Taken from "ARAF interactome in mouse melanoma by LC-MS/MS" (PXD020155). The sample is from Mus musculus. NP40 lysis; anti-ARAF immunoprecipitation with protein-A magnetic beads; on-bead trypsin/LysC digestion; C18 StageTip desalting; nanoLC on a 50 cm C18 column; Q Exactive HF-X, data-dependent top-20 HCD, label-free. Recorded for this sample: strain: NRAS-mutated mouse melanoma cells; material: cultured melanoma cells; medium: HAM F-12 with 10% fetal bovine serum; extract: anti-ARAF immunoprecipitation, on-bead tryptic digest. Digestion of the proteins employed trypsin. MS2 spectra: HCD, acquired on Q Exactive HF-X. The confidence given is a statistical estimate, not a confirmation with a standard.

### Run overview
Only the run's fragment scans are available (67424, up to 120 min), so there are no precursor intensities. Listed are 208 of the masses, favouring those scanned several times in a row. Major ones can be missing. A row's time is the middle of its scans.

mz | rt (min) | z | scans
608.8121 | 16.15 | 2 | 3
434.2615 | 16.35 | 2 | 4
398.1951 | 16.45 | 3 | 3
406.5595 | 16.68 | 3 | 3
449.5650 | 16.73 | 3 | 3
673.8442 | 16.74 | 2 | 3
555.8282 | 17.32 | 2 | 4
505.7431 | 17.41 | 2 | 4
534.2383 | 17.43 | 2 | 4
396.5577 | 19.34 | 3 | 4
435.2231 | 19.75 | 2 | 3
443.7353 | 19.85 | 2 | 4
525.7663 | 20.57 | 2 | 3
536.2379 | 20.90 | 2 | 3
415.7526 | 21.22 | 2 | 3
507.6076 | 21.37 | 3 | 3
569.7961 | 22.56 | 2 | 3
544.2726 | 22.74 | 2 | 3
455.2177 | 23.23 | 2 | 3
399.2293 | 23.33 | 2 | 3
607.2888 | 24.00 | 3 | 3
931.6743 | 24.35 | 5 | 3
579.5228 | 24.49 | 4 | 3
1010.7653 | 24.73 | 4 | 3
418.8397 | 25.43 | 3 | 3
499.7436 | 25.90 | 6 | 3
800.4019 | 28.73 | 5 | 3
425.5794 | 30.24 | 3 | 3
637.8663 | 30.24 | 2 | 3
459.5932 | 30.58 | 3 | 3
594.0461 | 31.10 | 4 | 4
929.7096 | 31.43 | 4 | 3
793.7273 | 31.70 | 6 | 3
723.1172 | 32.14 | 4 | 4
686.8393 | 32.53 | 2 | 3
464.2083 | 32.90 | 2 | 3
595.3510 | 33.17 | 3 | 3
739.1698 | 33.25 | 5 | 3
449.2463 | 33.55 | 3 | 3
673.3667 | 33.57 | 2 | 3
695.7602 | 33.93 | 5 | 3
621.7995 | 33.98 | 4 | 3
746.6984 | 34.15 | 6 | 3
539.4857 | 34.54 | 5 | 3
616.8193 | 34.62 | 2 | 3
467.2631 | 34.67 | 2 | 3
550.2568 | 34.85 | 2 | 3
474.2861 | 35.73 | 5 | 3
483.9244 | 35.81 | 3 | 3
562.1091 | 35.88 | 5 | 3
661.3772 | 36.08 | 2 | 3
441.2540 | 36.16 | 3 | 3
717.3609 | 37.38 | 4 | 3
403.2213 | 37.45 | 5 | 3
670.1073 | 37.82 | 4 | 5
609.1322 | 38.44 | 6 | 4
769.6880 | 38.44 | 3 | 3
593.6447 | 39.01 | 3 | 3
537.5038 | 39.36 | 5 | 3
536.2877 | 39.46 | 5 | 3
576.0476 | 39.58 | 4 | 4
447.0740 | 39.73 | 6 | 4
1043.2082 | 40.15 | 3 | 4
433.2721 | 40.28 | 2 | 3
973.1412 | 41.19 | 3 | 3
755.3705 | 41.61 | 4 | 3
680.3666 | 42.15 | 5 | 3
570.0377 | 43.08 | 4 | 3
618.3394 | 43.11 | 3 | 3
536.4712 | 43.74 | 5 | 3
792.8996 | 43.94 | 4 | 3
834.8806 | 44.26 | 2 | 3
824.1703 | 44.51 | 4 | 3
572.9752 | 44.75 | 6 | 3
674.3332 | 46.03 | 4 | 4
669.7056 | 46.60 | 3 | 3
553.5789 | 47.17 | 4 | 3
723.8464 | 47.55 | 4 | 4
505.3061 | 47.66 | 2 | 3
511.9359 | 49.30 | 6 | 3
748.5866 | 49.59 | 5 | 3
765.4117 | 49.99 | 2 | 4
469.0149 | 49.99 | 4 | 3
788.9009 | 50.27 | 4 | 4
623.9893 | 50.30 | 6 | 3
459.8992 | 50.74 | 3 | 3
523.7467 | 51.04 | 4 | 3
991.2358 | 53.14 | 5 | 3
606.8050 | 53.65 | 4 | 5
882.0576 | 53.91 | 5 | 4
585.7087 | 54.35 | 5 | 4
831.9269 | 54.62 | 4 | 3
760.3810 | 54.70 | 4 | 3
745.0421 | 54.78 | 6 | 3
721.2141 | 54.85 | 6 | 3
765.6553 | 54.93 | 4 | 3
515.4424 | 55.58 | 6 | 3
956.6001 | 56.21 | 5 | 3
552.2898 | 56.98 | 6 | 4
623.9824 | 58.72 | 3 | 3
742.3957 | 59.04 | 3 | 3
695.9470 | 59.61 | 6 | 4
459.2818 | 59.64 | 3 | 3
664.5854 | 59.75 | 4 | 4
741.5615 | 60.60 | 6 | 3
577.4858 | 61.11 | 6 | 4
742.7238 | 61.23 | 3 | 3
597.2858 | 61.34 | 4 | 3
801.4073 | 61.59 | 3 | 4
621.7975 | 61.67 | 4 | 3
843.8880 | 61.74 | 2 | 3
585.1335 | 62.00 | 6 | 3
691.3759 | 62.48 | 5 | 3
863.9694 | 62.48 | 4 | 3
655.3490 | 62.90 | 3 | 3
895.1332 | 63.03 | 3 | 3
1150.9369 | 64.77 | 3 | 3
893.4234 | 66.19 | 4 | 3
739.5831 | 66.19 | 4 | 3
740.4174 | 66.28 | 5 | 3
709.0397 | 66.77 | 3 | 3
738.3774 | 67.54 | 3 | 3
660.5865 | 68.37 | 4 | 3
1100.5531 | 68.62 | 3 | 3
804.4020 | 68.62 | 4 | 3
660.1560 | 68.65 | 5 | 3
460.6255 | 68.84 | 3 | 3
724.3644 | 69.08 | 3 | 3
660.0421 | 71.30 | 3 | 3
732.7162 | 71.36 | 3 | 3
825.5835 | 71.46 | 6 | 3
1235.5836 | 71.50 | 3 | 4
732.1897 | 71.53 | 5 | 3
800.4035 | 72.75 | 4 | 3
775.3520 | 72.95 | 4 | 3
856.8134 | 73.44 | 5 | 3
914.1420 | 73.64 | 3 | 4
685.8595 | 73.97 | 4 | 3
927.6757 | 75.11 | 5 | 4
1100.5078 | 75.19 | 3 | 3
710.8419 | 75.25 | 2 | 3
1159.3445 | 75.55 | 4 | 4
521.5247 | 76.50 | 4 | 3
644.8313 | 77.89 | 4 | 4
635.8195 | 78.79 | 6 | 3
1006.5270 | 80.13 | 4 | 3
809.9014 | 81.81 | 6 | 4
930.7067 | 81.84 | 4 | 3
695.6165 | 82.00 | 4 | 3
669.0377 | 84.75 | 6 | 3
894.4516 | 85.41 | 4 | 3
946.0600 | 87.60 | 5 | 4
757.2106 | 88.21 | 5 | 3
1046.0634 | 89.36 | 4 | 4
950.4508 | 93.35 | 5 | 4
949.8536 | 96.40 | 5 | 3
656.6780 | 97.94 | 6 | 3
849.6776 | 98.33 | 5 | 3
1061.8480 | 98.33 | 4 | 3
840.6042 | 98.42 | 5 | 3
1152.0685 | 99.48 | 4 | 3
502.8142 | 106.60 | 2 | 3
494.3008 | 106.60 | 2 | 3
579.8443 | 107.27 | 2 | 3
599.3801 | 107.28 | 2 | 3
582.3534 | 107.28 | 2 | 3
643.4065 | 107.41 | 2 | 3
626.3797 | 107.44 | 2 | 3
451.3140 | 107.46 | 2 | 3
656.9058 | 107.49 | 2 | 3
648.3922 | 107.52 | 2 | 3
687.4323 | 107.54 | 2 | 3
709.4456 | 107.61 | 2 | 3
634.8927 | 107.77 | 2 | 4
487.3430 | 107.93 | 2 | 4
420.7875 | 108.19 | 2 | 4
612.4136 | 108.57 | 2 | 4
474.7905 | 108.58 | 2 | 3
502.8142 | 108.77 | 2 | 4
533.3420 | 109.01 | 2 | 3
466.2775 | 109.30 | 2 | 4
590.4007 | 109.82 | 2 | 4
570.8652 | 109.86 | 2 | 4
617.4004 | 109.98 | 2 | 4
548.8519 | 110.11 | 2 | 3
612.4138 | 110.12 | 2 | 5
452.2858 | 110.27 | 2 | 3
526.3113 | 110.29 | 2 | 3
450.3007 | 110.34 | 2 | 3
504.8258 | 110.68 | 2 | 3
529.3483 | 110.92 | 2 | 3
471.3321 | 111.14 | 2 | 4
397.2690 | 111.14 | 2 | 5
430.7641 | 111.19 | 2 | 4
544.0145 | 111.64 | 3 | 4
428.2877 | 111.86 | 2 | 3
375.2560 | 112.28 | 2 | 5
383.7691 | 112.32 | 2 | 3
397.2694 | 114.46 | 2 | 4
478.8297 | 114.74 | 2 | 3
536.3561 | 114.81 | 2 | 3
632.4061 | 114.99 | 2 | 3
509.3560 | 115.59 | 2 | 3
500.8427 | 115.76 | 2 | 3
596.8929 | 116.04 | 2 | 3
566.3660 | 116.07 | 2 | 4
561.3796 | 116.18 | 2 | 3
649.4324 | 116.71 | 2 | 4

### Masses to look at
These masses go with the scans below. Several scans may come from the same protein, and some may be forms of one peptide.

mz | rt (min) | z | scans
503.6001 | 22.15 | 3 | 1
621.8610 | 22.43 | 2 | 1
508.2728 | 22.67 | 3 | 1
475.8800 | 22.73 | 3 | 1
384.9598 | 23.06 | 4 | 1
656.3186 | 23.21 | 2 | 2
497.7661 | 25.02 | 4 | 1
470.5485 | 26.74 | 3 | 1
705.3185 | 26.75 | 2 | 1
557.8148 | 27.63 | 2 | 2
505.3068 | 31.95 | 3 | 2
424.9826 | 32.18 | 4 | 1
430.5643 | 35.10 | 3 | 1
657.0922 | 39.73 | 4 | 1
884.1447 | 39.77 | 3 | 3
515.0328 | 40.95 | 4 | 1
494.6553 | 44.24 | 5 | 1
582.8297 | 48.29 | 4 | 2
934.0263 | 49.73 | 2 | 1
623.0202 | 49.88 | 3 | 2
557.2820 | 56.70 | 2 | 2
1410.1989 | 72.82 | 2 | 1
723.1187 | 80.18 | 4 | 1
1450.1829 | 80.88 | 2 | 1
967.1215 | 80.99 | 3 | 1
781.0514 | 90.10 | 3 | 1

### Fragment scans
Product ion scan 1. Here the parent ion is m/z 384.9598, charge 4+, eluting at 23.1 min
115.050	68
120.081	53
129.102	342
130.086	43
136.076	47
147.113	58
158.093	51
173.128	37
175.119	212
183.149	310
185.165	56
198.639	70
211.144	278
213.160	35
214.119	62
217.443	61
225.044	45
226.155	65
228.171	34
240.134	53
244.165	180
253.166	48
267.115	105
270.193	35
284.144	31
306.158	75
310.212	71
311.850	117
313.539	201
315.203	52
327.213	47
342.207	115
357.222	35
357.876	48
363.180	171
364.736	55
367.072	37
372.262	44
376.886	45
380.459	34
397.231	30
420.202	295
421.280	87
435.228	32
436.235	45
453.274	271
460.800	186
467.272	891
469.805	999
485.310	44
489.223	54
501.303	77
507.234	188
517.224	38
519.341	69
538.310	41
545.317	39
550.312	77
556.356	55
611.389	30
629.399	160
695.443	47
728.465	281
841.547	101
What each peak is: 175.119 [y1 +R] | 306.158 [y2 +M] | 363.180 [y3 +G] | 420.202 [y4 +G] | 507.234 [y5 +S] | 270.193 [b2 +LR] | 327.213 [b3 +G] | 538.310 [b6 +PGG] | 467.272 [b10++] | 311.850 [b10+++] | 158.093 [y1-NH3] | 489.223 [y5-H2O] | 253.166 [b2-NH3] | 550.312 [b12-H2O++] | 380.459 [p-H2O++++]
Proposed peptide: LRGPGGPR[Dimethyl]GGPSGGMR
Confidence: 85%
Lower-ranked matches: none
Source protein: Ras GTPase-activating protein-binding protein 1 (G3bp1, P97855)

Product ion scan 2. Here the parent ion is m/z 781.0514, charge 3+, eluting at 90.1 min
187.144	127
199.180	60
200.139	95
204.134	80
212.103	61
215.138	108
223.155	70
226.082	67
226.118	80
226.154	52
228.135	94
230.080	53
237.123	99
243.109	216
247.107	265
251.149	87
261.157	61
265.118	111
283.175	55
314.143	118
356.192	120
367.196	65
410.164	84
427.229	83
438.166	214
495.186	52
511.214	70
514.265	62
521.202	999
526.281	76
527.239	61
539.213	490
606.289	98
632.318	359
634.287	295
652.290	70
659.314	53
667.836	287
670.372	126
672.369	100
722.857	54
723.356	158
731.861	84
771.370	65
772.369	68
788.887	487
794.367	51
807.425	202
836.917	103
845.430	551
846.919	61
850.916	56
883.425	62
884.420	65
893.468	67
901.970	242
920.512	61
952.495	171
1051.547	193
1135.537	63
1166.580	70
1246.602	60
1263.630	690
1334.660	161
What each peak is: 204.134 [y2 +GK] | 367.196 [y3 +Y] | 514.265 [y4 +F] | 670.372 [y5 +R] | 807.425 [y6 +H] | 920.512 [y7 +L] | 1051.547 [y8 +M] | 526.281 [y8++] | 1166.580 [y9 +D] | 1263.630 [y10 +P] | 632.318 [y10++] | 1334.660 [y11 +A] | 667.836 [y11++] | 731.861 [y12++ +Q] | 788.887 [y13++ +N] | 845.430 [y14++ +L] | 901.970 [y15++ +L] | 952.495 [y16++ +T] | 438.166 [b3 +[Gln->pyro-Glu]-QYY] | 539.213 [b4 +T] | 1246.602 [y10-NH3] | 722.857 [y12-H2O++] | 723.356 [y12-NH3++] | 836.917 [y14-NH3++] | 521.202 [b4-H2O] | 634.287 [b5-H2O] | 247.107 [a2] | 511.214 [a4] | 187.144 [internal-TL-CO] | 200.139 [internal-LN-CO] | 215.138 [internal-TL] | 223.155 [internal-LH-CO] | 228.135 [internal-LN] | 237.123 [internal-YT-CO] | 243.109 [internal-NQ] | 251.149 [internal-LH] | 265.118 [internal-YT] | 314.143 [internal-NQA] | 356.192 [internal-LNQ] | 427.229 [internal-LNQA]
Proposed peptide: [Gln->pyro-Glu]-QYYTLLNQAPDMLHRFYGK
Confidence: 99%
Lower-ranked matches: none
Source protein: Ras GTPase-activating protein-binding protein 1 (G3bp1, P97855)

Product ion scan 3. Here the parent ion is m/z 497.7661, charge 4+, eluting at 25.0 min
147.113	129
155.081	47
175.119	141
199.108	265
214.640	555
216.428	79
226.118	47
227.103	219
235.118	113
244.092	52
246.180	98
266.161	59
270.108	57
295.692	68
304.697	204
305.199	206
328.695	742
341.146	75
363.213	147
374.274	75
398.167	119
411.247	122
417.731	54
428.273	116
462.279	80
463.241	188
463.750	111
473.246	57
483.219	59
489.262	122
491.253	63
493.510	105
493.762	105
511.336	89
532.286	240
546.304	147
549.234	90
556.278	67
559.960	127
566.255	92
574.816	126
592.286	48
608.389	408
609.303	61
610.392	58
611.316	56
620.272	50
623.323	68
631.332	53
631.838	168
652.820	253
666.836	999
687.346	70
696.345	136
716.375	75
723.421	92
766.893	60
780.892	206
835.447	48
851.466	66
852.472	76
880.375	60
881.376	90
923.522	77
What each peak is: 175.119 [y1 +R] | 428.273 [y3 +PR] | 214.640 [y3++] | 328.695 [y5++ +VE] | 463.241 [y8++ +PGD] | 556.278 [y10++ +GE] | 559.960 [y15+++] | 155.081 [b2 +GP] | 532.286 [b10++] | 666.836 [b13++ +PGD] | 716.375 [b14++ +V] | 780.892 [b15++ +E] | 411.247 [y3-NH3] | 493.510 [p-NH3++++] | 199.108 [internal-EP-CO] | 227.103 [internal-EP] | 270.108 [internal-PGD] | 341.146 [internal-GEPG] | 493.762 [p-NH3++++ isotope]
Proposed peptide: GPRPIREAGEPGDVEPRR
Confidence: 90%
Lower-ranked matches: none
Source protein: Ras GTPase-activating protein-binding protein 1 (G3bp1, P97855)

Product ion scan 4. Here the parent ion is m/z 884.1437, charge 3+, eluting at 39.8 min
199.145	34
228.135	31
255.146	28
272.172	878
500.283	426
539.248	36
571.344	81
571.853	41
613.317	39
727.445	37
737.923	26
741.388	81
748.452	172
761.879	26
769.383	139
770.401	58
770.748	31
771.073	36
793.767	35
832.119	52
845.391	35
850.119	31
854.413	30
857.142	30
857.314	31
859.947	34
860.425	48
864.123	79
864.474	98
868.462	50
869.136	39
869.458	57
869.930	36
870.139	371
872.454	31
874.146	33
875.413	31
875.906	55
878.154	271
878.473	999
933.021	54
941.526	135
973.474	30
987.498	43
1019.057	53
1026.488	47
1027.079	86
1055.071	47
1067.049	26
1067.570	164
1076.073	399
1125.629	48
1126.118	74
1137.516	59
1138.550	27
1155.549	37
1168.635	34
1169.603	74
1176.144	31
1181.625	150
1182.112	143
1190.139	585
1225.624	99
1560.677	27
What each peak is: 272.172 [y2 +PR] | 500.283 [y4 +VE] | 769.383 [y7 +PGD] | 1026.488 [y10 +AGE] | 228.135 [b2 +IN] | 748.452 [b13++] | 941.526 [b17++] | 1076.073 [b20++ +PGD] | 1125.629 [b21++ +V] | 1190.139 [b22++ +E] | 255.146 [y2-NH3] | 1137.516 [y11-H2O] | 933.021 [b17-NH3++] | 1067.570 [b20-NH3++] | 1181.625 [b22-NH3++] | 878.154 [p-H2O+++] | 878.473 [p-NH3+++]
Proposed peptide: INIPPQRGPRPIREAGEPGDVEPR
Confidence: 90%
Lower-ranked matches: none
Source protein: Ras GTPase-activating protein-binding protein 1 (G3bp1, P97855)

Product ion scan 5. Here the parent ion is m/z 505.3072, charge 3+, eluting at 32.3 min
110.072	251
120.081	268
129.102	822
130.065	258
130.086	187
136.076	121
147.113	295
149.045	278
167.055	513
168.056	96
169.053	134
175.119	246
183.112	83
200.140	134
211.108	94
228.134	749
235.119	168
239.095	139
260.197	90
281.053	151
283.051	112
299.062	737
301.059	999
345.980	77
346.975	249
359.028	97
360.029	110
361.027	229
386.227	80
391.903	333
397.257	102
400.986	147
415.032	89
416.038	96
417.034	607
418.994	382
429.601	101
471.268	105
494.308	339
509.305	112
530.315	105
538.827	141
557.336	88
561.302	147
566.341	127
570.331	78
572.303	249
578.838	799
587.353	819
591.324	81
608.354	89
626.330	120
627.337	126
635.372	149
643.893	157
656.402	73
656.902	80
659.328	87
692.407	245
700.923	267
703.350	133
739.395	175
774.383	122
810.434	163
What each peak is: 175.119 [y1 +R] | 538.827 [y9++] | 587.353 [y10++ +P] | 391.903 [y10+++] | 643.893 [y11++ +I] | 429.601 [y11+++] | 228.134 [b2 +IN] | 530.315 [y9-NH3++] | 578.838 [y10-NH3++] | 692.407 [y12-NH3++] | 211.108 [b2-NH3] | 200.140 [a2]
Proposed peptide: INIPPQRGPRPIR
Confidence: 90%
Lower-ranked matches: none
Source protein: Ras GTPase-activating protein-binding protein 1 (G3bp1, P97855)

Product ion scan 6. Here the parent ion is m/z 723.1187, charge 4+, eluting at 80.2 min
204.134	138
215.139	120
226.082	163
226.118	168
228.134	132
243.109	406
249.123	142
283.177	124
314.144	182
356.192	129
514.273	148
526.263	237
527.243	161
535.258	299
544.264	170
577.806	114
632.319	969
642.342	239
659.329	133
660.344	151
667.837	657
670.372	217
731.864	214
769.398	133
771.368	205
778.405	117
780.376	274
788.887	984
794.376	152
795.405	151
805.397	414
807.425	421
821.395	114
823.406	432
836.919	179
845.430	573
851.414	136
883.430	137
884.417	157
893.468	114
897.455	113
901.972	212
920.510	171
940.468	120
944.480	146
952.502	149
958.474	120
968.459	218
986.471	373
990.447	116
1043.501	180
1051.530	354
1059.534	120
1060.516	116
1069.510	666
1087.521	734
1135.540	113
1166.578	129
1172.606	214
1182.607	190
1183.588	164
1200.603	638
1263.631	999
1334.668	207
Compared with scan 2, this peptide measures about 548.31 Da heavier. Shared peaks include scan 2's y10++, y11, y11++, y12++, y13++, y14++, y15++ and y16++. Moved by the same mass: scan 2's b3 to 986.471 (b7 here), b4 to 1087.521 (b8 here).
What each peak is: 204.134 [y2 +GK] | 670.372 [y5 +RFY] | 807.425 [y6 +H] | 920.510 [y7 +L] | 1166.578 [y9 +DM] | 1263.631 [y10 +P] | 632.319 [y10++] | 1334.668 [y11 +A] | 667.837 [y11++] | 731.864 [y12++ +Q] | 788.887 [y13++ +N] | 526.263 [y13+++] | 845.430 [y14++ +L] | 901.972 [y15++ +L] | 952.502 [y16++ +T] | 660.344 [b5] | 823.406 [b6 +Y] | 986.471 [b7 +Y] | 1087.521 [b8 +T] | 544.264 [b8++] | 1200.603 [b9 +L] | 778.405 [b12++ +LNQ] | 659.329 [y11-NH3++] | 780.376 [y13-NH3++] | 836.919 [y14-NH3++] | 642.342 [b5-H2O] | 805.397 [b6-H2O] | 968.459 [b7-H2O] | 1069.510 [b8-H2O] | 535.258 [b8-H2O++] | 1183.588 [b9-NH3] | 769.398 [b12-H2O++] | 249.123 [a2] | 958.474 [a7] | 1172.606 [a9] | 215.139 [internal-TL] | 228.134 [internal-LN] | 243.109 [internal-NQ] | 314.144 [internal-NQA] | 356.192 [internal-LNQ]
Proposed peptide: EFVRQYYTLLNQAPDMLHRFYGK
Confidence: 99%
Lower-ranked matches: none
Source protein: Ras GTPase-activating protein-binding protein 1 (G3bp1, P97855)

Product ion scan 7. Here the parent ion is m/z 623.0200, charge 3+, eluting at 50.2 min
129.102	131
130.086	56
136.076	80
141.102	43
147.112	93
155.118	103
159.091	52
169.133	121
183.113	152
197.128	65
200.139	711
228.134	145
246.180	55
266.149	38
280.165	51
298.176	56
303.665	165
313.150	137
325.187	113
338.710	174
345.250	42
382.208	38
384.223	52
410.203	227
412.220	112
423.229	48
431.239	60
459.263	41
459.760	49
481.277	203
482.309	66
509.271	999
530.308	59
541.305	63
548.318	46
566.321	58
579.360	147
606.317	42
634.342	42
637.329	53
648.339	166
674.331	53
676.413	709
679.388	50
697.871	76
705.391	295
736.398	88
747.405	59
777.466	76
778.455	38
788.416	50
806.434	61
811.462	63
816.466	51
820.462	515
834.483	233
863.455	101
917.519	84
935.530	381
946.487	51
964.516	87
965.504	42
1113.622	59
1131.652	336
What each peak is: 147.112 [y1 +K] | 246.180 [y2 +V] | 345.250 [y3 +V] | 482.309 [y4 +H] | 579.360 [y5 +P] | 676.413 [y6 +P] | 338.710 [y6++] | 777.466 [y7 +T] | 834.483 [y8 +G] | 935.530 [y9 +T] | 1131.652 [y11 +PV] | 820.462 [y17++] | 228.134 [b2 +NL] | 325.187 [b3 +P] | 509.271 [b5 +PS] | 637.329 [b7 +GA] | 736.398 [b8 +V] | 129.102 [y1-H2O] | 130.086 [y1-NH3] | 816.466 [y8-H2O] | 917.519 [y9-H2O] | 459.263 [y9-H2O++] | 459.760 [y9-NH3++] | 811.462 [y17-H2O++] | 200.139 [a2] | 481.277 [a5] | 169.133 [internal-VP-CO] | 197.128 [internal-VP] | 280.165 [internal-PVT-H2O] | 298.176 [internal-PVT] | 313.150 [internal-PSGA] | 410.203 [internal-PPSGA] | 412.220 [internal-PSGAV] | 431.239 [internal-PPHV] | 530.308 [internal-PPHVV]
Proposed peptide: NLPPSGAVPVTGTPPHVVK
Confidence: 99%
Lower-ranked matches: none
Source protein: Ras GTPase-activating protein-binding protein 1 (G3bp1, P97855)

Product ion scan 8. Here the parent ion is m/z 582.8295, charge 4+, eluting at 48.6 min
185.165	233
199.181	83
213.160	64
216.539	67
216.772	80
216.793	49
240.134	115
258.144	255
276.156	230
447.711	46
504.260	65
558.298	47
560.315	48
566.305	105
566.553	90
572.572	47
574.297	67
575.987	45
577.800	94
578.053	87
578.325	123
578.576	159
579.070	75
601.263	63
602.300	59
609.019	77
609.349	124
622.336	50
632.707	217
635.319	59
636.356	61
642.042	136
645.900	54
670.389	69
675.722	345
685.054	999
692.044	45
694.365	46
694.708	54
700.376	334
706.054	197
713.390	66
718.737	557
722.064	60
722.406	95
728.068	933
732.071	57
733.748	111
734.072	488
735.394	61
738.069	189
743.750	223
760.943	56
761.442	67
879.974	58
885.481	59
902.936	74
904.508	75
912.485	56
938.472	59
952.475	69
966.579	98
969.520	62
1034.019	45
What each peak is: 276.156 [y2 +EK] | 706.054 [y18+++] | 743.750 [y19+++ +L] | 213.160 [b2 +VL] | 636.356 [b11++] | 609.019 [b16+++] | 642.042 [b17+++ +V] | 685.054 [b18+++ +E] | 728.068 [b19+++ +E] | 258.144 [y2-H2O] | 713.390 [y6-H2O] | 904.508 [b16-NH3++] | 185.165 [a2] | 578.325 [p-H2O++++] | 578.576 [p-NH3++++] | 609.349 [b16+++ isotope]
Proposed peptide: VLSNRPIMFRGAVRLNVEEK
Confidence: 80%
Lower-ranked matches: none
Source protein: Ras GTPase-activating protein-binding protein 1 (G3bp1, P97855), if the peptide is right

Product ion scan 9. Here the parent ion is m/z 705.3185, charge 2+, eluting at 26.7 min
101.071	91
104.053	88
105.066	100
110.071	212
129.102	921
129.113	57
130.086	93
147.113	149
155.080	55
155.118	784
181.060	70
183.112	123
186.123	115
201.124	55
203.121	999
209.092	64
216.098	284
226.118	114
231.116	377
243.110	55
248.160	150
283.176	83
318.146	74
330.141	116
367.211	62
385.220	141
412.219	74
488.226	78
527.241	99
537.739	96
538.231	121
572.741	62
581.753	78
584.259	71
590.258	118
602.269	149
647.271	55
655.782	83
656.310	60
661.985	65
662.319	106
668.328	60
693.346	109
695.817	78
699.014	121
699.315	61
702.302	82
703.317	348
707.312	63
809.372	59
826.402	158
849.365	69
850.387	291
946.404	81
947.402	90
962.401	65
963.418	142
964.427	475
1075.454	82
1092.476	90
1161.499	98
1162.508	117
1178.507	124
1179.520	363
What each peak is: 147.113 [y1 +K] | 248.160 [y2 +T] | 385.220 [y3 +H] | 488.226 [y4 +C] | 602.269 [y5 +N] | 703.317 [y6 +T] | 850.387 [y7 +F] | 964.427 [y8 +N] | 1092.476 [y9 +Q] | 1179.520 [y10 +S] | 590.258 [y10++] | 655.782 [y11++ +M] | 231.116 [b2 +VM] | 318.146 [b3 +S] | 707.312 [b6 +QNF] | 129.102 [y1-H2O] | 130.086 [y1-NH3] | 367.211 [y3-H2O] | 584.259 [y5-H2O] | 946.404 [y8-H2O] | 947.402 [y8-NH3] | 1075.454 [y9-NH3] | 537.739 [y9-H2O++] | 538.231 [y9-NH3++] | 1161.499 [y10-H2O] | 647.271 [y11-NH3++] | 572.741 [b10-H2O++] | 203.121 [a2] | 216.098 [internal-SQ] | 243.110 [internal-QN] | 330.141 [internal-SQN] | 101.071 [imm(Q)] | 104.053 [imm(M)] | 110.071 [imm(H)] | 1162.508 [y10-H2O isotope]
Proposed peptide: VMSQNFTNCHTK
Confidence: 99%
Lower-ranked matches: none
Source protein: Ras GTPase-activating protein-binding protein 1 (G3bp1, P97855)

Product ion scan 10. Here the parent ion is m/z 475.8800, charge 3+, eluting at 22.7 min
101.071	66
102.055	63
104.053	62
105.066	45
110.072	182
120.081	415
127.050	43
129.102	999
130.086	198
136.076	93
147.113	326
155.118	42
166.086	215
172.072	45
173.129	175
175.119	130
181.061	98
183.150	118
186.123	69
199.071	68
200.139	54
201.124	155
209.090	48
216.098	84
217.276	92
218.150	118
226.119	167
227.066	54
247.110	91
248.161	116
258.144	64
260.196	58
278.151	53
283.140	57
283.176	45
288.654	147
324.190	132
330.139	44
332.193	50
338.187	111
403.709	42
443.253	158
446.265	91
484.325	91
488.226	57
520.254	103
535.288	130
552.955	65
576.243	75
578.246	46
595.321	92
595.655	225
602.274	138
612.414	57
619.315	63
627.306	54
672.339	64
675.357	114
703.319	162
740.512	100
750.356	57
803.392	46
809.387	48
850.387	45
Against scan 9, the neutral mass is about 16.00 Da heavier. The peaks in common include scan 9's y1, y2, y4, y5, y6 and y7. Shifted by that mass: scan 9's b2 to 247.110.
What each peak is: 147.113 [y1 +K] | 248.161 [y2 +T] | 488.226 [y4 +CH] | 602.274 [y5 +N] | 703.319 [y6 +T] | 850.387 [y7 +F] | 247.110 [b2 +VM[Oxidation]] | 576.243 [b5 +SQN] | 129.102 [y1-H2O] | 130.086 [y1-NH3] | 330.139 [internal-SQN] | 101.071 [imm(Q)] | 104.053 [imm(M)] | 110.072 [imm(H)] | 120.081 [imm(F)]
Proposed peptide: VM[Oxidation]SQNFTNCHTK
Confidence: 99%
Lower-ranked matches: none
Source protein: Ras GTPase-activating protein-binding protein 1 (G3bp1, P97855)

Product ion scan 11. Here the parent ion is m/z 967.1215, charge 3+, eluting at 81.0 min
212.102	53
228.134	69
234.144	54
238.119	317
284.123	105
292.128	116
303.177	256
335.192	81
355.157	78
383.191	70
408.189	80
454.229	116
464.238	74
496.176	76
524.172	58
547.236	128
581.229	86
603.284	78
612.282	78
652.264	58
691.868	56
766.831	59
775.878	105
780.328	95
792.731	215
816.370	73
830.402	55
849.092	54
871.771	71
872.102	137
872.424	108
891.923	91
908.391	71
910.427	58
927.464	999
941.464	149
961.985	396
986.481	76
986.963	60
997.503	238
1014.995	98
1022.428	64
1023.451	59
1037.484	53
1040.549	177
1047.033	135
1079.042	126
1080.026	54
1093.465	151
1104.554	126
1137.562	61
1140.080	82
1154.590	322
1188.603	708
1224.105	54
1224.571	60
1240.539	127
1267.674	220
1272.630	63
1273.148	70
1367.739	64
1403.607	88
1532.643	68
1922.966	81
What each peak is: 234.144 [y2 +SK] | 335.192 [y3 +T] | 691.868 [y12++] | 1922.966 [y17] | 961.985 [y17++] | 997.503 [y18++ +A] | 1047.033 [y19++ +V] | 1104.554 [y20++ +D] | 1140.080 [y21++ +A] | 1188.603 [y22++ +P] | 1224.105 [y23++ +A] | 1272.630 [y24++ +P] | 524.172 [b5] | 355.157 [b4-H3PO4] | 1224.571 [b23-H2O++] | 284.123 [internal-PAD] | 383.191 [internal-PADV] | 454.229 [internal-PADVA]
Proposed peptide: STS[Phospho]PAPADVAPAQEDLRTFSWASVTSK
Confidence: 50%
Lower-ranked matches: S[Phospho]TSPAPADVAPAQEDLRTFSWASVTSK, 30%; ST[Phospho]SPAPADVAPAQEDLRTFSWASVTSK, 5%
The fragments leave the site open.
Source protein: Ras GTPase-activating protein-binding protein 1 (G3bp1, P97855)

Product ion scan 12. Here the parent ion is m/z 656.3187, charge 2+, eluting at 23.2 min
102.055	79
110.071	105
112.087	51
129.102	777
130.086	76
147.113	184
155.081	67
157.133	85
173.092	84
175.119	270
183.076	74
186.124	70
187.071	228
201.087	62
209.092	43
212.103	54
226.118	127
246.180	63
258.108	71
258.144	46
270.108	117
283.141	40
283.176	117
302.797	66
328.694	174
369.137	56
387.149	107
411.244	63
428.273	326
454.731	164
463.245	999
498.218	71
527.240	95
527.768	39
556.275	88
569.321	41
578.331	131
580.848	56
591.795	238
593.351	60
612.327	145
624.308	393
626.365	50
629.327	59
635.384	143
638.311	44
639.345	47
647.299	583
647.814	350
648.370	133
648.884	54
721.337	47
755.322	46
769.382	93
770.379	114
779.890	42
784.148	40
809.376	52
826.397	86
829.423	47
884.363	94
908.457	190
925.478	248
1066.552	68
Against scan 3, the neutral mass is about 676.41 Da lighter. Recurring here: that scan's y1, y3, y8++ and y10++.
What each peak is: 175.119 [y1 +R] | 428.273 [y3 +PR] | 925.478 [y8] | 463.245 [y8++] | 527.768 [y9++ +E] | 556.275 [y10++ +G] | 591.795 [y11++ +A] | 201.087 [b2 +EA] | 258.108 [b3 +G] | 387.149 [b4 +E] | 755.322 [b8] | 884.363 [b9 +E] | 411.244 [y3-NH3] | 908.457 [y8-NH3] | 454.731 [y8-NH3++] | 183.076 [b2-H2O] | 369.137 [b4-H2O] | 102.055 [a1] | 173.092 [a2] | 155.081 [internal-PG] | 187.071 [internal-GE] | 270.108 [internal-PGD] | 498.218 [internal-PGDVE] | 112.087 [imm(R-NH3)]
Proposed peptide: EAGEPGDVEPRR
Confidence: 99%
Lower-ranked matches: none
Source protein: Ras GTPase-activating protein-binding protein 1 (G3bp1, P97855)

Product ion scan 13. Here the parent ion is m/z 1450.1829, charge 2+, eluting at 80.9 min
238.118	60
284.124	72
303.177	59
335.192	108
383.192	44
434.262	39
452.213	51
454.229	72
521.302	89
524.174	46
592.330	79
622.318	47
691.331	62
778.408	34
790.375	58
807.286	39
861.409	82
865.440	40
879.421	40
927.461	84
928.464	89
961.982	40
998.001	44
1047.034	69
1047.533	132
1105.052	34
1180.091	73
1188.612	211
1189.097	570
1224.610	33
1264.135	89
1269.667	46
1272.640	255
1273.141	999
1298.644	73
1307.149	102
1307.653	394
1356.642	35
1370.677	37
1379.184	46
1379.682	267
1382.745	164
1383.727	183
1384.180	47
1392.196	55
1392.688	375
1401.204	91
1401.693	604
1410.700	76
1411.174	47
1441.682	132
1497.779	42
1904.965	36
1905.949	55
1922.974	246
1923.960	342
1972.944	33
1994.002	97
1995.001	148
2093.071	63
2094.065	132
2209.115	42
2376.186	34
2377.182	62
What each peak is: 335.192 [y3 +TSK] | 434.262 [y4 +V] | 521.302 [y5 +S] | 592.330 [y6 +A] | 778.408 [y7 +W] | 865.440 [y8 +S] | 1269.667 [y11 +RTF] | 1382.745 [y12 +L] | 1497.779 [y13 +D] | 1922.974 [y17] | 961.982 [y17++] | 1994.002 [y18 +A] | 2093.071 [y19 +V] | 1047.034 [y19++] | 2376.186 [y22 +PAD] | 1188.612 [y22++] | 1272.640 [y24++ +PA] | 524.174 [b5] | 807.286 [b8 +PAD] | 1904.965 [y17-H2O] | 1905.949 [y17-NH3] | 1180.091 [y22-NH3++] | 1264.135 [y24-NH3++] | 1307.149 [y25-H2O++] | 1307.653 [y25-NH3++] | 879.421 [b10-H3PO4] | 1401.204 [p-H3PO4++] | 1441.682 [p-NH3++] | 284.124 [internal-PAD] | 383.192 [internal-PADV] | 452.213 [internal-PAPAD] | 454.229 [internal-PADVA] | 1047.533 [y19++ isotope] | 1995.001 [y18 isotope] | 2094.065 [y19 isotope] | 2377.182 [y22 isotope]
Proposed peptide: S[Phospho]TSPAPADVAPAQEDLRTFSWASVTSK
Confidence: 55%
Lower-ranked matches: STS[Phospho]PAPADVAPAQEDLRTFSWASVTSK, 45%
The fragments leave the site open.
Source protein: Ras GTPase-activating protein-binding protein 1 (G3bp1, P97855)

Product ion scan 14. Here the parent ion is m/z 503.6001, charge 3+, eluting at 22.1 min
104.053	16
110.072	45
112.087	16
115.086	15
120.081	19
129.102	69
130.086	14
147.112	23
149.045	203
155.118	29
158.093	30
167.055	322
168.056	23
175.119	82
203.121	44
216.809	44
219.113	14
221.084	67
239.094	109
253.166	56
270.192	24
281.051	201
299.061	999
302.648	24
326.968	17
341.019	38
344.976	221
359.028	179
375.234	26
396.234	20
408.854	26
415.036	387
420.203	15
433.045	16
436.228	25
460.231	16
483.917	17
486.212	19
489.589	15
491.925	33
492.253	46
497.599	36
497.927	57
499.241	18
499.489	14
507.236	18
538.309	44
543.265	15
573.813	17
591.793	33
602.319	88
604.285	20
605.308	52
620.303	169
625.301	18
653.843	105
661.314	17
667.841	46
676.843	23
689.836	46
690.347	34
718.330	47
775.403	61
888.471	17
Compared with scan 1, the neutral mass is about 28.03 Da lighter. Recurring here: that scan's b2, b6, y1, y4 and y5.
What each peak is: 175.119 [y1 +R] | 420.203 [y4 +GGM] | 507.236 [y5 +S] | 604.285 [y6 +P] | 302.648 [y6++] | 661.314 [y7 +G] | 718.330 [y8 +G] | 543.265 [y12++] | 591.793 [y13++ +P] | 620.303 [y14++ +G] | 270.192 [b2 +LR] | 538.309 [b6] | 396.234 [b8++ +PR] | 573.813 [b13++] | 602.319 [b14++ +G] | 667.841 [b15++ +M] | 158.093 [y1-NH3] | 689.836 [y15-NH3++] | 253.166 [b2-NH3] | 888.471 [b10-NH3] | 497.599 [p-H2O+++] | 497.927 [p-NH3+++] | 104.053 [imm(M)] | 112.087 [imm(R-NH3)]
Proposed peptide: LRGPGGPRGGPSGGMR
Confidence: 99%
Lower-ranked matches: none
Source protein: Ras GTPase-activating protein-binding protein 1 (G3bp1, P97855)

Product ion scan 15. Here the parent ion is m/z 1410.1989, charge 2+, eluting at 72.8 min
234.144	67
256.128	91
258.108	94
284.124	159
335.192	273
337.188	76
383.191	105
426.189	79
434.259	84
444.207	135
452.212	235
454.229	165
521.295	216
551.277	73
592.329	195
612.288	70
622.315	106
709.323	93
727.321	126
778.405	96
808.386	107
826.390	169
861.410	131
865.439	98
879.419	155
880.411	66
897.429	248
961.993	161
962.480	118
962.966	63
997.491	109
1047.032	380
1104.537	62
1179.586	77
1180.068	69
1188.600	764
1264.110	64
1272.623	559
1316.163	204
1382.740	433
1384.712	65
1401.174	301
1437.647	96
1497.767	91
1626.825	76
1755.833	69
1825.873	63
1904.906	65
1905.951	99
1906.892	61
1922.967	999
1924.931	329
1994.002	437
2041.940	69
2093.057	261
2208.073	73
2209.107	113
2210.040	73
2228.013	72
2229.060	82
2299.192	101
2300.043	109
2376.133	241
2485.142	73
What each peak is: 234.144 [y2 +SK] | 335.192 [y3 +T] | 434.259 [y4 +V] | 521.295 [y5 +S] | 592.329 [y6 +A] | 778.405 [y7 +W] | 865.439 [y8 +S] | 1382.740 [y12] | 1497.767 [y13 +D] | 1626.825 [y14 +E] | 1825.873 [y16 +AQ] | 1922.967 [y17 +P] | 961.993 [y17++] | 1994.002 [y18 +A] | 997.491 [y18++] | 2093.057 [y19 +V] | 1047.032 [y19++] | 2208.073 [y20 +D] | 1104.537 [y20++] | 1188.600 [y22++ +PA] | 1272.623 [y24++ +PA] | 1316.163 [y25++ +S] | 444.207 [b5] | 612.288 [b7 +PA] | 727.321 [b8 +D] | 826.390 [b9 +V] | 897.429 [b10 +A] | 1437.647 [b15] | 1905.951 [y17-NH3] | 1179.586 [y22-H2O++] | 1180.068 [y22-NH3++] | 1264.110 [y24-NH3++] | 258.108 [b3-H2O] | 709.323 [b8-H2O] | 808.386 [b9-H2O] | 879.419 [b10-H2O] | 2210.040 [b21-H2O] | 1401.174 [p-H2O++] | 256.128 [internal-SPA] | 284.124 [internal-PAD] | 337.188 [internal-PAPA] | 383.191 [internal-PADV] | 452.212 [internal-PAPAD] | 454.229 [internal-PADVA] | 551.277 [internal-PAPADV]
Proposed peptide: STSPAPADVAPAQEDLRTFSWASVTSK
Confidence: 99%
Lower-ranked matches: none
Source protein: Ras GTPase-activating protein-binding protein 1 (G3bp1, P97855)

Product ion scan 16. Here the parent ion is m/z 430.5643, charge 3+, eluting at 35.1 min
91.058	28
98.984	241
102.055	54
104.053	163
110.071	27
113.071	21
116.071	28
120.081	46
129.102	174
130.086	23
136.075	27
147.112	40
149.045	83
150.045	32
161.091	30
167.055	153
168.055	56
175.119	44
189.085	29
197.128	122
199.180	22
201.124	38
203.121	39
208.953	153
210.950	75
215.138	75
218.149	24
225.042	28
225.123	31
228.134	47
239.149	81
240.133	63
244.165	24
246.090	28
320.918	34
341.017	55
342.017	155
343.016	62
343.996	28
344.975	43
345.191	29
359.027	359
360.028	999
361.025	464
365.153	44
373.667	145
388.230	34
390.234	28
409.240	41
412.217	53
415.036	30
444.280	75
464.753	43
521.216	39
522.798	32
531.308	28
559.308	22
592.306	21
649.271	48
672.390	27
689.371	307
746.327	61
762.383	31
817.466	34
What each peak is: 175.119 [y1 +R] | 388.230 [y4 +GVG] | 689.371 [y7 +PGF] | 345.191 [y7++] | 817.466 [y8 +K] | 409.240 [y8++] | 522.798 [y10++ +VQ] | 246.090 [b3 +GGM] | 464.753 [y9-NH3++] | 104.053 [imm(M)] | 120.081 [imm(F)]
Proposed peptide: GGMVQKPGFGVGR
Confidence: 90%
Lower-ranked matches: none
Source protein: Ras GTPase-activating protein-binding protein 1 (G3bp1, P97855)

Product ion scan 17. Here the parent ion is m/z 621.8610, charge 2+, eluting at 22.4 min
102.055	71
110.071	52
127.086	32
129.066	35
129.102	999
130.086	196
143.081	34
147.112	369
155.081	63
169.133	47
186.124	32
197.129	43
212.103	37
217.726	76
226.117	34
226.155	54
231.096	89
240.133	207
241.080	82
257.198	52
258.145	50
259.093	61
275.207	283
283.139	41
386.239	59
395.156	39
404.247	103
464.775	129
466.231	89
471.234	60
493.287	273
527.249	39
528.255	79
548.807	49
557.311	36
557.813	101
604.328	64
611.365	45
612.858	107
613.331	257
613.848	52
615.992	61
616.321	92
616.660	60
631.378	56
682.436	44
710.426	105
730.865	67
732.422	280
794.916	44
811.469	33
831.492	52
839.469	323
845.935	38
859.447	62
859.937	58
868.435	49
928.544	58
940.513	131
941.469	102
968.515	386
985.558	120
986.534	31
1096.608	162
What each peak is: 147.112 [y1 +K] | 275.207 [y2 +K] | 404.247 [y3 +E] | 129.066 [b2 +GA] | 611.365 [b6] | 710.426 [b7 +V] | 839.469 [b8 +E] | 968.515 [b9 +E] | 1096.608 [b10 +K] | 548.807 [b10++] | 129.102 [y1-H2O] | 130.086 [y1-NH3] | 257.198 [y2-H2O] | 386.239 [y3-H2O] | 682.436 [a7] | 940.513 [a9] | 612.858 [p-H2O++] | 102.055 [imm(E)]
Proposed peptide: GAVRLNVEEKK
Confidence: 99%
Lower-ranked matches: none
Source protein: Ras GTPase-activating protein-binding protein 1 (G3bp1, P97855)

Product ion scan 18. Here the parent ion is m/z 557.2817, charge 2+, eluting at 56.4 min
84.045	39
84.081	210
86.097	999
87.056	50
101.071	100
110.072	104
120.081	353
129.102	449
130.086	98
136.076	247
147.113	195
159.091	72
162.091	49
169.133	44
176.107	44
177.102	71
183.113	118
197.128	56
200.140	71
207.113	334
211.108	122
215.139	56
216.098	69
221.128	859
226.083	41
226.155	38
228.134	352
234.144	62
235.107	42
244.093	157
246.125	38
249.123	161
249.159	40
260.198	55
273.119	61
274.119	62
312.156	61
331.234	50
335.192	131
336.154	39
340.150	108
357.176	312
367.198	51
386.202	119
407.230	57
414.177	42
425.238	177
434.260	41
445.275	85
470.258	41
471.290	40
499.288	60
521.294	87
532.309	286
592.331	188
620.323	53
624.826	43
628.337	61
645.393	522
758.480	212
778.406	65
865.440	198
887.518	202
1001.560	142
Against scan 15, this peptide measures about 1705.83 Da lighter. Shared peaks include that scan's y2, y3, y4, y5, y6, y7 and y8.
What each peak is: 147.113 [y1 +K] | 234.144 [y2 +S] | 335.192 [y3 +T] | 434.260 [y4 +V] | 521.294 [y5 +S] | 592.331 [y6 +A] | 778.406 [y7 +W] | 865.440 [y8 +S] | 249.123 [b2 +TF] | 336.154 [b3 +S] | 129.102 [y1-H2O] | 130.086 [y1-NH3] | 221.128 [a2] | 84.081 [imm(K-NH3)] | 120.081 [imm(F)] | 159.091 [imm(W)]
Proposed peptide: TFSWASVTSK
Confidence: 99%
Lower-ranked matches: none
Source protein: Ras GTPase-activating protein-binding protein 1 (G3bp1, P97855)
Probable co-eluting peptide: INEILSNALK [z=2] - 228.134 [b2] | 260.198 [y2] | 331.234 [y3] | 357.176 [b3] | 445.275 [y4] | 470.258 [b4] | 532.309 [y5] | 645.393 [y6] | 758.480 [y7] | 887.518 [y8] | 1001.560 [y9]

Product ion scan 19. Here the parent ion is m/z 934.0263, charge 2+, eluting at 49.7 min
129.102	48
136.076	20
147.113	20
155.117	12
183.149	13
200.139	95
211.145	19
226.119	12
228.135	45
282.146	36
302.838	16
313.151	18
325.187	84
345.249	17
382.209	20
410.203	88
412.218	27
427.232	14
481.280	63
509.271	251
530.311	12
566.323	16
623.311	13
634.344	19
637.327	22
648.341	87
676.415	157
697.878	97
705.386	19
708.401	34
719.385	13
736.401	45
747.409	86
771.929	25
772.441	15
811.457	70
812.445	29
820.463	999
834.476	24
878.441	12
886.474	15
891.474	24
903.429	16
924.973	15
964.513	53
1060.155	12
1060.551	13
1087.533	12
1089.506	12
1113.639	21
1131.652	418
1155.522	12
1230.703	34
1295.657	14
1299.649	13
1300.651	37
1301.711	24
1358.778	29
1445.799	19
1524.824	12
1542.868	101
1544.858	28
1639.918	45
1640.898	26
Same neutral mass as scan 7, in a different charge state. Shared peaks include that scan's b7, b8, y1, y3, y6, y8, y11 and y17++.
What each peak is: 147.113 [y1 +K] | 345.249 [y3 +VV] | 676.415 [y6 +PPH] | 834.476 [y8 +GT] | 1131.652 [y11 +PVT] | 566.323 [y11++] | 1358.778 [y14 +GAV] | 1445.799 [y15 +S] | 1542.868 [y16 +P] | 771.929 [y16++] | 1639.918 [y17 +P] | 820.463 [y17++] | 228.135 [b2 +NL] | 325.187 [b3 +P] | 509.271 [b5 +PS] | 637.327 [b7 +GA] | 736.401 [b8 +V] | 129.102 [y1-H2O] | 1113.639 [y11-H2O] | 811.457 [y17-H2O++] | 200.139 [a2] | 481.280 [a5] | 708.401 [a8] | 183.149 [internal-LP-CO] | 211.145 [internal-LP] | 282.146 [internal-PPS] | 313.151 [internal-PSGA] | 410.203 [internal-PPSGA] | 412.218 [internal-PSGAV] | 530.311 [internal-PPHVV]
Proposed peptide: NLPPSGAVPVTGTPPHVVK
Confidence: 99%
Lower-ranked matches: none
Source protein: Ras GTPase-activating protein-binding protein 1 (G3bp1, P97855)

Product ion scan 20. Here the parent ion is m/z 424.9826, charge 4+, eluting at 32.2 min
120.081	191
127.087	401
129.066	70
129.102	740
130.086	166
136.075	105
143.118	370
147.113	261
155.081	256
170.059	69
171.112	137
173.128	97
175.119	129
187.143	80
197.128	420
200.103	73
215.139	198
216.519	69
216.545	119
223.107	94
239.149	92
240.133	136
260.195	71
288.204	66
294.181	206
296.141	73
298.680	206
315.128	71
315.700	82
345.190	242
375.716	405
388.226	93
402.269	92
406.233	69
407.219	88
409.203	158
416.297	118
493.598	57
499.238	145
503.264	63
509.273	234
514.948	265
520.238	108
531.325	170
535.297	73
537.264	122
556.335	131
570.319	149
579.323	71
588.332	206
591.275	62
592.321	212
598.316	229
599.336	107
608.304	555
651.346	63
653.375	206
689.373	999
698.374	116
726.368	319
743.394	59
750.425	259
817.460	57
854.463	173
Compared with scan 16, the neutral mass is about 407.23 Da heavier. Shared peaks include scan 16's y1, y4, y7, y7++ and y8.
What each peak is: 175.119 [y1 +R] | 388.226 [y4 +GVG] | 535.297 [y5 +F] | 592.321 [y6 +G] | 689.373 [y7 +P] | 345.190 [y7++] | 817.460 [y8 +K] | 514.948 [y15+++] | 155.081 [b2 +GP] | 127.087 [a2] | 598.316 [internal-PRGGMV] | 120.081 [imm(F)]
Proposed peptide: GPPRGGMVQKPGFGVGR
Confidence: 99%
Lower-ranked matches: none
Source protein: Ras GTPase-activating protein-binding protein 1 (G3bp1, P97855)

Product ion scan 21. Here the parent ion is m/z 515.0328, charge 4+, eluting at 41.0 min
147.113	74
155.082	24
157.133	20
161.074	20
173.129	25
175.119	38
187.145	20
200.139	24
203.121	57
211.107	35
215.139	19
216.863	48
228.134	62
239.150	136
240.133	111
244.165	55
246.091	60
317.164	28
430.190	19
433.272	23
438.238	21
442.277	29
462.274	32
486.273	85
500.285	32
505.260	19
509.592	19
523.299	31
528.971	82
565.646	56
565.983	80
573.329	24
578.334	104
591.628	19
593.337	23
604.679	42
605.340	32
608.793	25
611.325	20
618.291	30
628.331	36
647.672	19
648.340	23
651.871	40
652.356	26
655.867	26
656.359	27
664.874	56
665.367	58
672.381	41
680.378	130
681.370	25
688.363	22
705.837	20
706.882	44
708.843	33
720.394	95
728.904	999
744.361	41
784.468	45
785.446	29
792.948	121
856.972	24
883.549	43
What each peak is: 500.285 [y9++] | 578.334 [y11++ +GV] | 651.871 [y12++ +F] | 680.378 [y13++ +G] | 728.904 [y14++ +P] | 486.273 [y14+++] | 792.948 [y15++ +K] | 528.971 [y15+++] | 856.972 [y16++ +Q] | 604.679 [y17+++ +V] | 246.091 [b3 +GGM] | 720.394 [y14-NH3++] | 155.082 [internal-PG] | 187.145 [internal-IT-CO] | 200.139 [internal-VQ-CO] | 215.139 [internal-IT] | 228.134 [internal-VQ] | 442.277 [internal-R[Methyl]GIT]
Proposed peptide: GGMVQKPGFGVGR[Methyl]GITTPRQ
Confidence: 20%
Lower-ranked matches: GGMVQKPGFGVGRGITTPR[Methyl]Q, 20%
The fragments leave the site open.
Source protein: Ras GTPase-activating protein-binding protein 1 (G3bp1, P97855), if the peptide is right

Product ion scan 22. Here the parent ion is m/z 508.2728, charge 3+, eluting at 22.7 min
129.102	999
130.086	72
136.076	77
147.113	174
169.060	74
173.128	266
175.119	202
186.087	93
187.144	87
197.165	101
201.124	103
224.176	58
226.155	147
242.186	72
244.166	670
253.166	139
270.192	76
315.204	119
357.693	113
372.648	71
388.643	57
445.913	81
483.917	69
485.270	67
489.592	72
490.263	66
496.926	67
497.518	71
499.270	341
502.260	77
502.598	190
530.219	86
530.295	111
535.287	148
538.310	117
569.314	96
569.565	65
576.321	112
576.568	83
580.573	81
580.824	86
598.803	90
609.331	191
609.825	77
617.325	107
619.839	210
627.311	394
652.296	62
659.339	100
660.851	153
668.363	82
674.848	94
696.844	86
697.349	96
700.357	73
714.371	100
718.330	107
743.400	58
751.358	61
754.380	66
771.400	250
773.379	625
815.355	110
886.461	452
What each peak is: 175.119 [y1 +R] | 718.330 [y8] | 598.803 [y13++] | 627.311 [y14++ +G] | 270.192 [b2 +LR] | 538.310 [b6] | 580.824 [b13++] | 609.331 [b14++ +G] | 674.848 [b15++ +M] | 696.844 [y15-NH3++] | 253.166 [b2-NH3] | 502.260 [p-H2O+++] | 502.598 [p-NH3+++] | 697.349 [y15-NH3++ isotope]
Proposed peptide: LRGPGGPR[Methyl]GGPSGGMR
Confidence: 40%
Lower-ranked matches: none
Source protein: Ras GTPase-activating protein-binding protein 1 (G3bp1, P97855), if the peptide is right

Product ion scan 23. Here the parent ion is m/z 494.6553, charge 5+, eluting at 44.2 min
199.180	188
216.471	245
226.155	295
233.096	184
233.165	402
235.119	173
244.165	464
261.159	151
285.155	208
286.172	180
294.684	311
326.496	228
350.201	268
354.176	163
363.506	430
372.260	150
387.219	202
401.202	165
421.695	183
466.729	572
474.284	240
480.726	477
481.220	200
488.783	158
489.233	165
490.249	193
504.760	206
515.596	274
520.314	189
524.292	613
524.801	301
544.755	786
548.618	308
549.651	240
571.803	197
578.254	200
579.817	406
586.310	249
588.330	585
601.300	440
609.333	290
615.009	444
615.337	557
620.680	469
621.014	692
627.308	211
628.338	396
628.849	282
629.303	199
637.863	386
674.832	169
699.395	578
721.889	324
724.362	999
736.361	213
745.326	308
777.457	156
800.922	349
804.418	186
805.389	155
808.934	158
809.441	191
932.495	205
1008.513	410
What each peak is: 490.249 [y4] | 627.308 [y5 +H] | 724.362 [y6 +P] | 1008.513 [y9 +GNL] | 504.760 [y9++] | 387.219 [b3 +MVR] | 736.361 [b6 +HPD] | 480.726 [b8++ +SH] | 544.755 [b9++ +Q] | 363.506 [b9+++] | 601.300 [b10++ +L] | 401.202 [b10+++] | 674.832 [b11++ +F] | 354.176 [y6-NH3++] | 805.389 [b7-H2O] | 285.155 [internal-IGN] | 578.254 [internal-PHEVD]
Proposed peptide: MVRHPDSHQLFIGNLPHEVDK
Confidence: 99%
Lower-ranked matches: none
Source protein: Ras GTPase-activating protein-binding protein 1 (G3bp1, P97855)

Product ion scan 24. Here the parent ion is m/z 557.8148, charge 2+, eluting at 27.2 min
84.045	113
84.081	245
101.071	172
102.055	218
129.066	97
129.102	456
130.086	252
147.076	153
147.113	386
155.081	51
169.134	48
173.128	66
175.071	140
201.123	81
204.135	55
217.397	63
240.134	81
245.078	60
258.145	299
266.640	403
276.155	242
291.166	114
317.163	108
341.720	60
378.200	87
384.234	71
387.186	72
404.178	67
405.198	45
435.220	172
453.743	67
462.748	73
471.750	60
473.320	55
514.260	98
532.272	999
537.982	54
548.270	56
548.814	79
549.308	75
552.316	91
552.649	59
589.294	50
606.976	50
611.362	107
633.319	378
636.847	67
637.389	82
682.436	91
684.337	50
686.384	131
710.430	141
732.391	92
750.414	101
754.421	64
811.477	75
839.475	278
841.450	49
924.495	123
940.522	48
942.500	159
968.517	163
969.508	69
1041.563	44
Against scan 17, this peptide measures about 128.09 Da lighter. Recurring here: scan 17's b2, b6, b7, b8, b9 and y1. Moved by the same mass: scan 17's y3 to 276.155 (y2 here).
What each peak is: 147.113 [y1 +K] | 276.155 [y2 +E] | 405.198 [y3 +E] | 129.066 [b2 +GA] | 384.234 [b4 +VR] | 611.362 [b6 +LN] | 710.430 [b7 +V] | 839.475 [b8 +E] | 968.517 [b9 +E] | 129.102 [y1-H2O] | 130.086 [y1-NH3] | 258.145 [y2-H2O] | 387.186 [y3-H2O] | 101.071 [a2] | 682.436 [a7] | 811.477 [a8] | 940.522 [a9] | 548.814 [p-H2O++] | 84.045 [imm(E-H2O)] | 84.081 [imm(K-NH3)] | 102.055 [imm(E)]
Proposed peptide: GAVRLNVEEK
Confidence: 99%
Lower-ranked matches: none
Source protein: Ras GTPase-activating protein-binding protein 1 (G3bp1, P97855)
Probable co-eluting peptide: SSQVRPVSTVTPGSSGK [z=3] - 175.071 [b2] | 204.135 [y2] | 291.166 [y3] | 378.200 [y4] | 435.220 [y5] | 532.272 [y6] | 633.319 [y7] | 732.391 [y8] | 754.421 [b7] | 841.450 [b8] | 942.500 [b9] | 1041.563 [b10]

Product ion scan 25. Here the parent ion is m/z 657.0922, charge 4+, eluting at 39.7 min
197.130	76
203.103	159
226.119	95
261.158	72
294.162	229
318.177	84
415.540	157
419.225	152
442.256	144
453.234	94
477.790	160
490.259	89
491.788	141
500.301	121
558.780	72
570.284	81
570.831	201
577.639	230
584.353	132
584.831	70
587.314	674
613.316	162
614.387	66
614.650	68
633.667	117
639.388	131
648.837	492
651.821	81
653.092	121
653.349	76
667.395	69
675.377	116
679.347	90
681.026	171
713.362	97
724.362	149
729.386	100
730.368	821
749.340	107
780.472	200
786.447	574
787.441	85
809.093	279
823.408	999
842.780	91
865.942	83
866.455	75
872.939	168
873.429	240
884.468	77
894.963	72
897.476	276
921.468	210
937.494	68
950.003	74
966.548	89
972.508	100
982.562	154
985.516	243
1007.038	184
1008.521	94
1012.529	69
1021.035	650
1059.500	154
Compared with scan 23, this peptide measures about 156.10 Da heavier. The peaks in common include scan 23's y4, y6 and y9. Moved by the same mass, divided by the ion's charge: that scan's b8++ to 558.780 (b9++ here), b9+++ to 415.540 (b10+++ here), b10++ to 679.347 (b11++ here), b10+++ to 453.234 (b11+++ here).
What each peak is: 490.259 [y4] | 724.362 [y6 +PH] | 419.225 [y7++ +L] | 1008.521 [y9 +GN] | 558.780 [b9++] | 415.540 [b10+++ +Q] | 679.347 [b11++ +L] | 453.234 [b11+++] | 894.963 [b15++]
Proposed peptide: RMVRHPDSHQLFIGNLPHEVDK
Confidence: 90%
Lower-ranked matches: none
Source protein: Ras GTPase-activating protein-binding protein 1 (G3bp1, P97855)
Probable co-eluting peptide: TTIDRAKPVWYAGRDPAAAPATGNK [z=4] - 203.103 [b2] | 261.158 [y2] | 318.177 [y3] | 587.314 [b5] | 729.386 [y8] | 786.447 [b7] | 897.476 [y10] | 982.562 [b9]

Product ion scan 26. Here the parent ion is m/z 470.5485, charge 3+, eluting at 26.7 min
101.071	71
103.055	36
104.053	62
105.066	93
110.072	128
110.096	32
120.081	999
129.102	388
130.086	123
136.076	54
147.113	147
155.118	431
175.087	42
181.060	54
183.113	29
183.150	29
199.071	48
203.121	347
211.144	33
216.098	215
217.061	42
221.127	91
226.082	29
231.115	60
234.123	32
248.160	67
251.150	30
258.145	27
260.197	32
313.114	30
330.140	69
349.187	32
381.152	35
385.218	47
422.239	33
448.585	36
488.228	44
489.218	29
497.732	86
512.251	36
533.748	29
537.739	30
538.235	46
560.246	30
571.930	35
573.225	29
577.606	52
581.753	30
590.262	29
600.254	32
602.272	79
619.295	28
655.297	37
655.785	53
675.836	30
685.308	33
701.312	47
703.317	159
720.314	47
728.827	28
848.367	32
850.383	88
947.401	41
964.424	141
Same neutral mass as scan 9, at another charge and at about the same time. The peaks in common include scan 9's y3, y4, y5, y6, y7, y8, y10++ and y11++.
What each peak is: 147.113 [y1 +K] | 248.160 [y2 +T] | 385.218 [y3 +H] | 488.228 [y4 +C] | 602.272 [y5 +N] | 703.317 [y6 +T] | 850.383 [y7 +F] | 964.424 [y8 +N] | 590.262 [y10++ +SQ] | 655.785 [y11++ +M] | 231.115 [b2 +VM] | 560.246 [b5 +SQN] | 129.102 [y1-H2O] | 130.086 [y1-NH3] | 685.308 [y6-H2O] | 947.401 [y8-NH3] | 537.739 [y9-H2O++] | 538.235 [y9-NH3++] | 573.225 [b10-NH3++] | 203.121 [a2] | 216.098 [internal-SQ] | 330.140 [internal-SQN] | 101.071 [imm(Q)] | 104.053 [imm(M)] | 110.072 [imm(H)] | 120.081 [imm(F)]
Proposed peptide: VMSQNFTNCHTK
Confidence: 99%
Lower-ranked matches: none
Source protein: Ras GTPase-activating protein-binding protein 1 (G3bp1, P97855)

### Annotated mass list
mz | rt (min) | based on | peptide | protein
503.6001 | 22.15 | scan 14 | LRGPGGPRGGPSGGMR | G3bp1
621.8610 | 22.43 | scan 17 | GAVRLNVEEKK | G3bp1
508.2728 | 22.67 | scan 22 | LRGPGGPR[Methyl]GGPSGGMR (only a guess) | G3bp1, if the peptide is right
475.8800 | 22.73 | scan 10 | VM[Oxidation]SQNFTNCHTK | G3bp1
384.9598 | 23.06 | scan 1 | LRGPGGPR[Dimethyl]GGPSGGMR | G3bp1
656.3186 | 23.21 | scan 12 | EAGEPGDVEPRR | G3bp1
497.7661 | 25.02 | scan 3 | GPRPIREAGEPGDVEPRR | G3bp1
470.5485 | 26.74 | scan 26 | VMSQNFTNCHTK | G3bp1
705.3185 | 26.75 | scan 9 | VMSQNFTNCHTK | G3bp1
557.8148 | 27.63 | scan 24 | GAVRLNVEEK | G3bp1
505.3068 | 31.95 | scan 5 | INIPPQRGPRPIR | G3bp1
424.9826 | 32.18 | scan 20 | GPPRGGMVQKPGFGVGR | G3bp1
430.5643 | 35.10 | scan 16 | GGMVQKPGFGVGR | G3bp1
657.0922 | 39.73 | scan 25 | RMVRHPDSHQLFIGNLPHEVDK | G3bp1
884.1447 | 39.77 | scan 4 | INIPPQRGPRPIREAGEPGDVEPR | G3bp1
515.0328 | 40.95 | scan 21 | GGMVQKPGFGVGR[Methyl]GITTPRQ (only a guess) | G3bp1, if the peptide is right
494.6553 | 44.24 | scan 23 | MVRHPDSHQLFIGNLPHEVDK | G3bp1
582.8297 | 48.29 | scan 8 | VLSNRPIMFRGAVRLNVEEK (uncertain) | G3bp1, if the peptide is right
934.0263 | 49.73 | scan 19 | NLPPSGAVPVTGTPPHVVK | G3bp1
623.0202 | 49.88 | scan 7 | NLPPSGAVPVTGTPPHVVK | G3bp1
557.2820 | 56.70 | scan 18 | TFSWASVTSK | G3bp1
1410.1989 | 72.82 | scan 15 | STSPAPADVAPAQEDLRTFSWASVTSK | G3bp1
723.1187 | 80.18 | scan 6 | EFVRQYYTLLNQAPDMLHRFYGK | G3bp1
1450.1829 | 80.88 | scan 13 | S[Phospho]TSPAPADVAPAQEDLRTFSWASVTSK (site uncertain) | G3bp1
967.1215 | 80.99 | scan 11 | STS[Phospho]PAPADVAPAQEDLRTFSWASVTSK (site uncertain) | G3bp1
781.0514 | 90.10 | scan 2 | [Gln->pyro-Glu]-QYYTLLNQAPDMLHRFYGK | G3bp1

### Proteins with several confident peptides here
- Scans 1, 2, 3, 4, 5, 6, 7, 9, 10, 11, 12, 13, 14, 15, 16, 17, 18, 19, 20, 23, 24, 25 and 26: 17 peptides of Ras GTPase-activating protein-binding protein 1 (G3bp1, P97855). These scans cover residues 14-36, 65-76, 229-274, 306-351, 402-412 and 426-458 of its 465 residues. Scans 8, 21 and 22 may belong here too.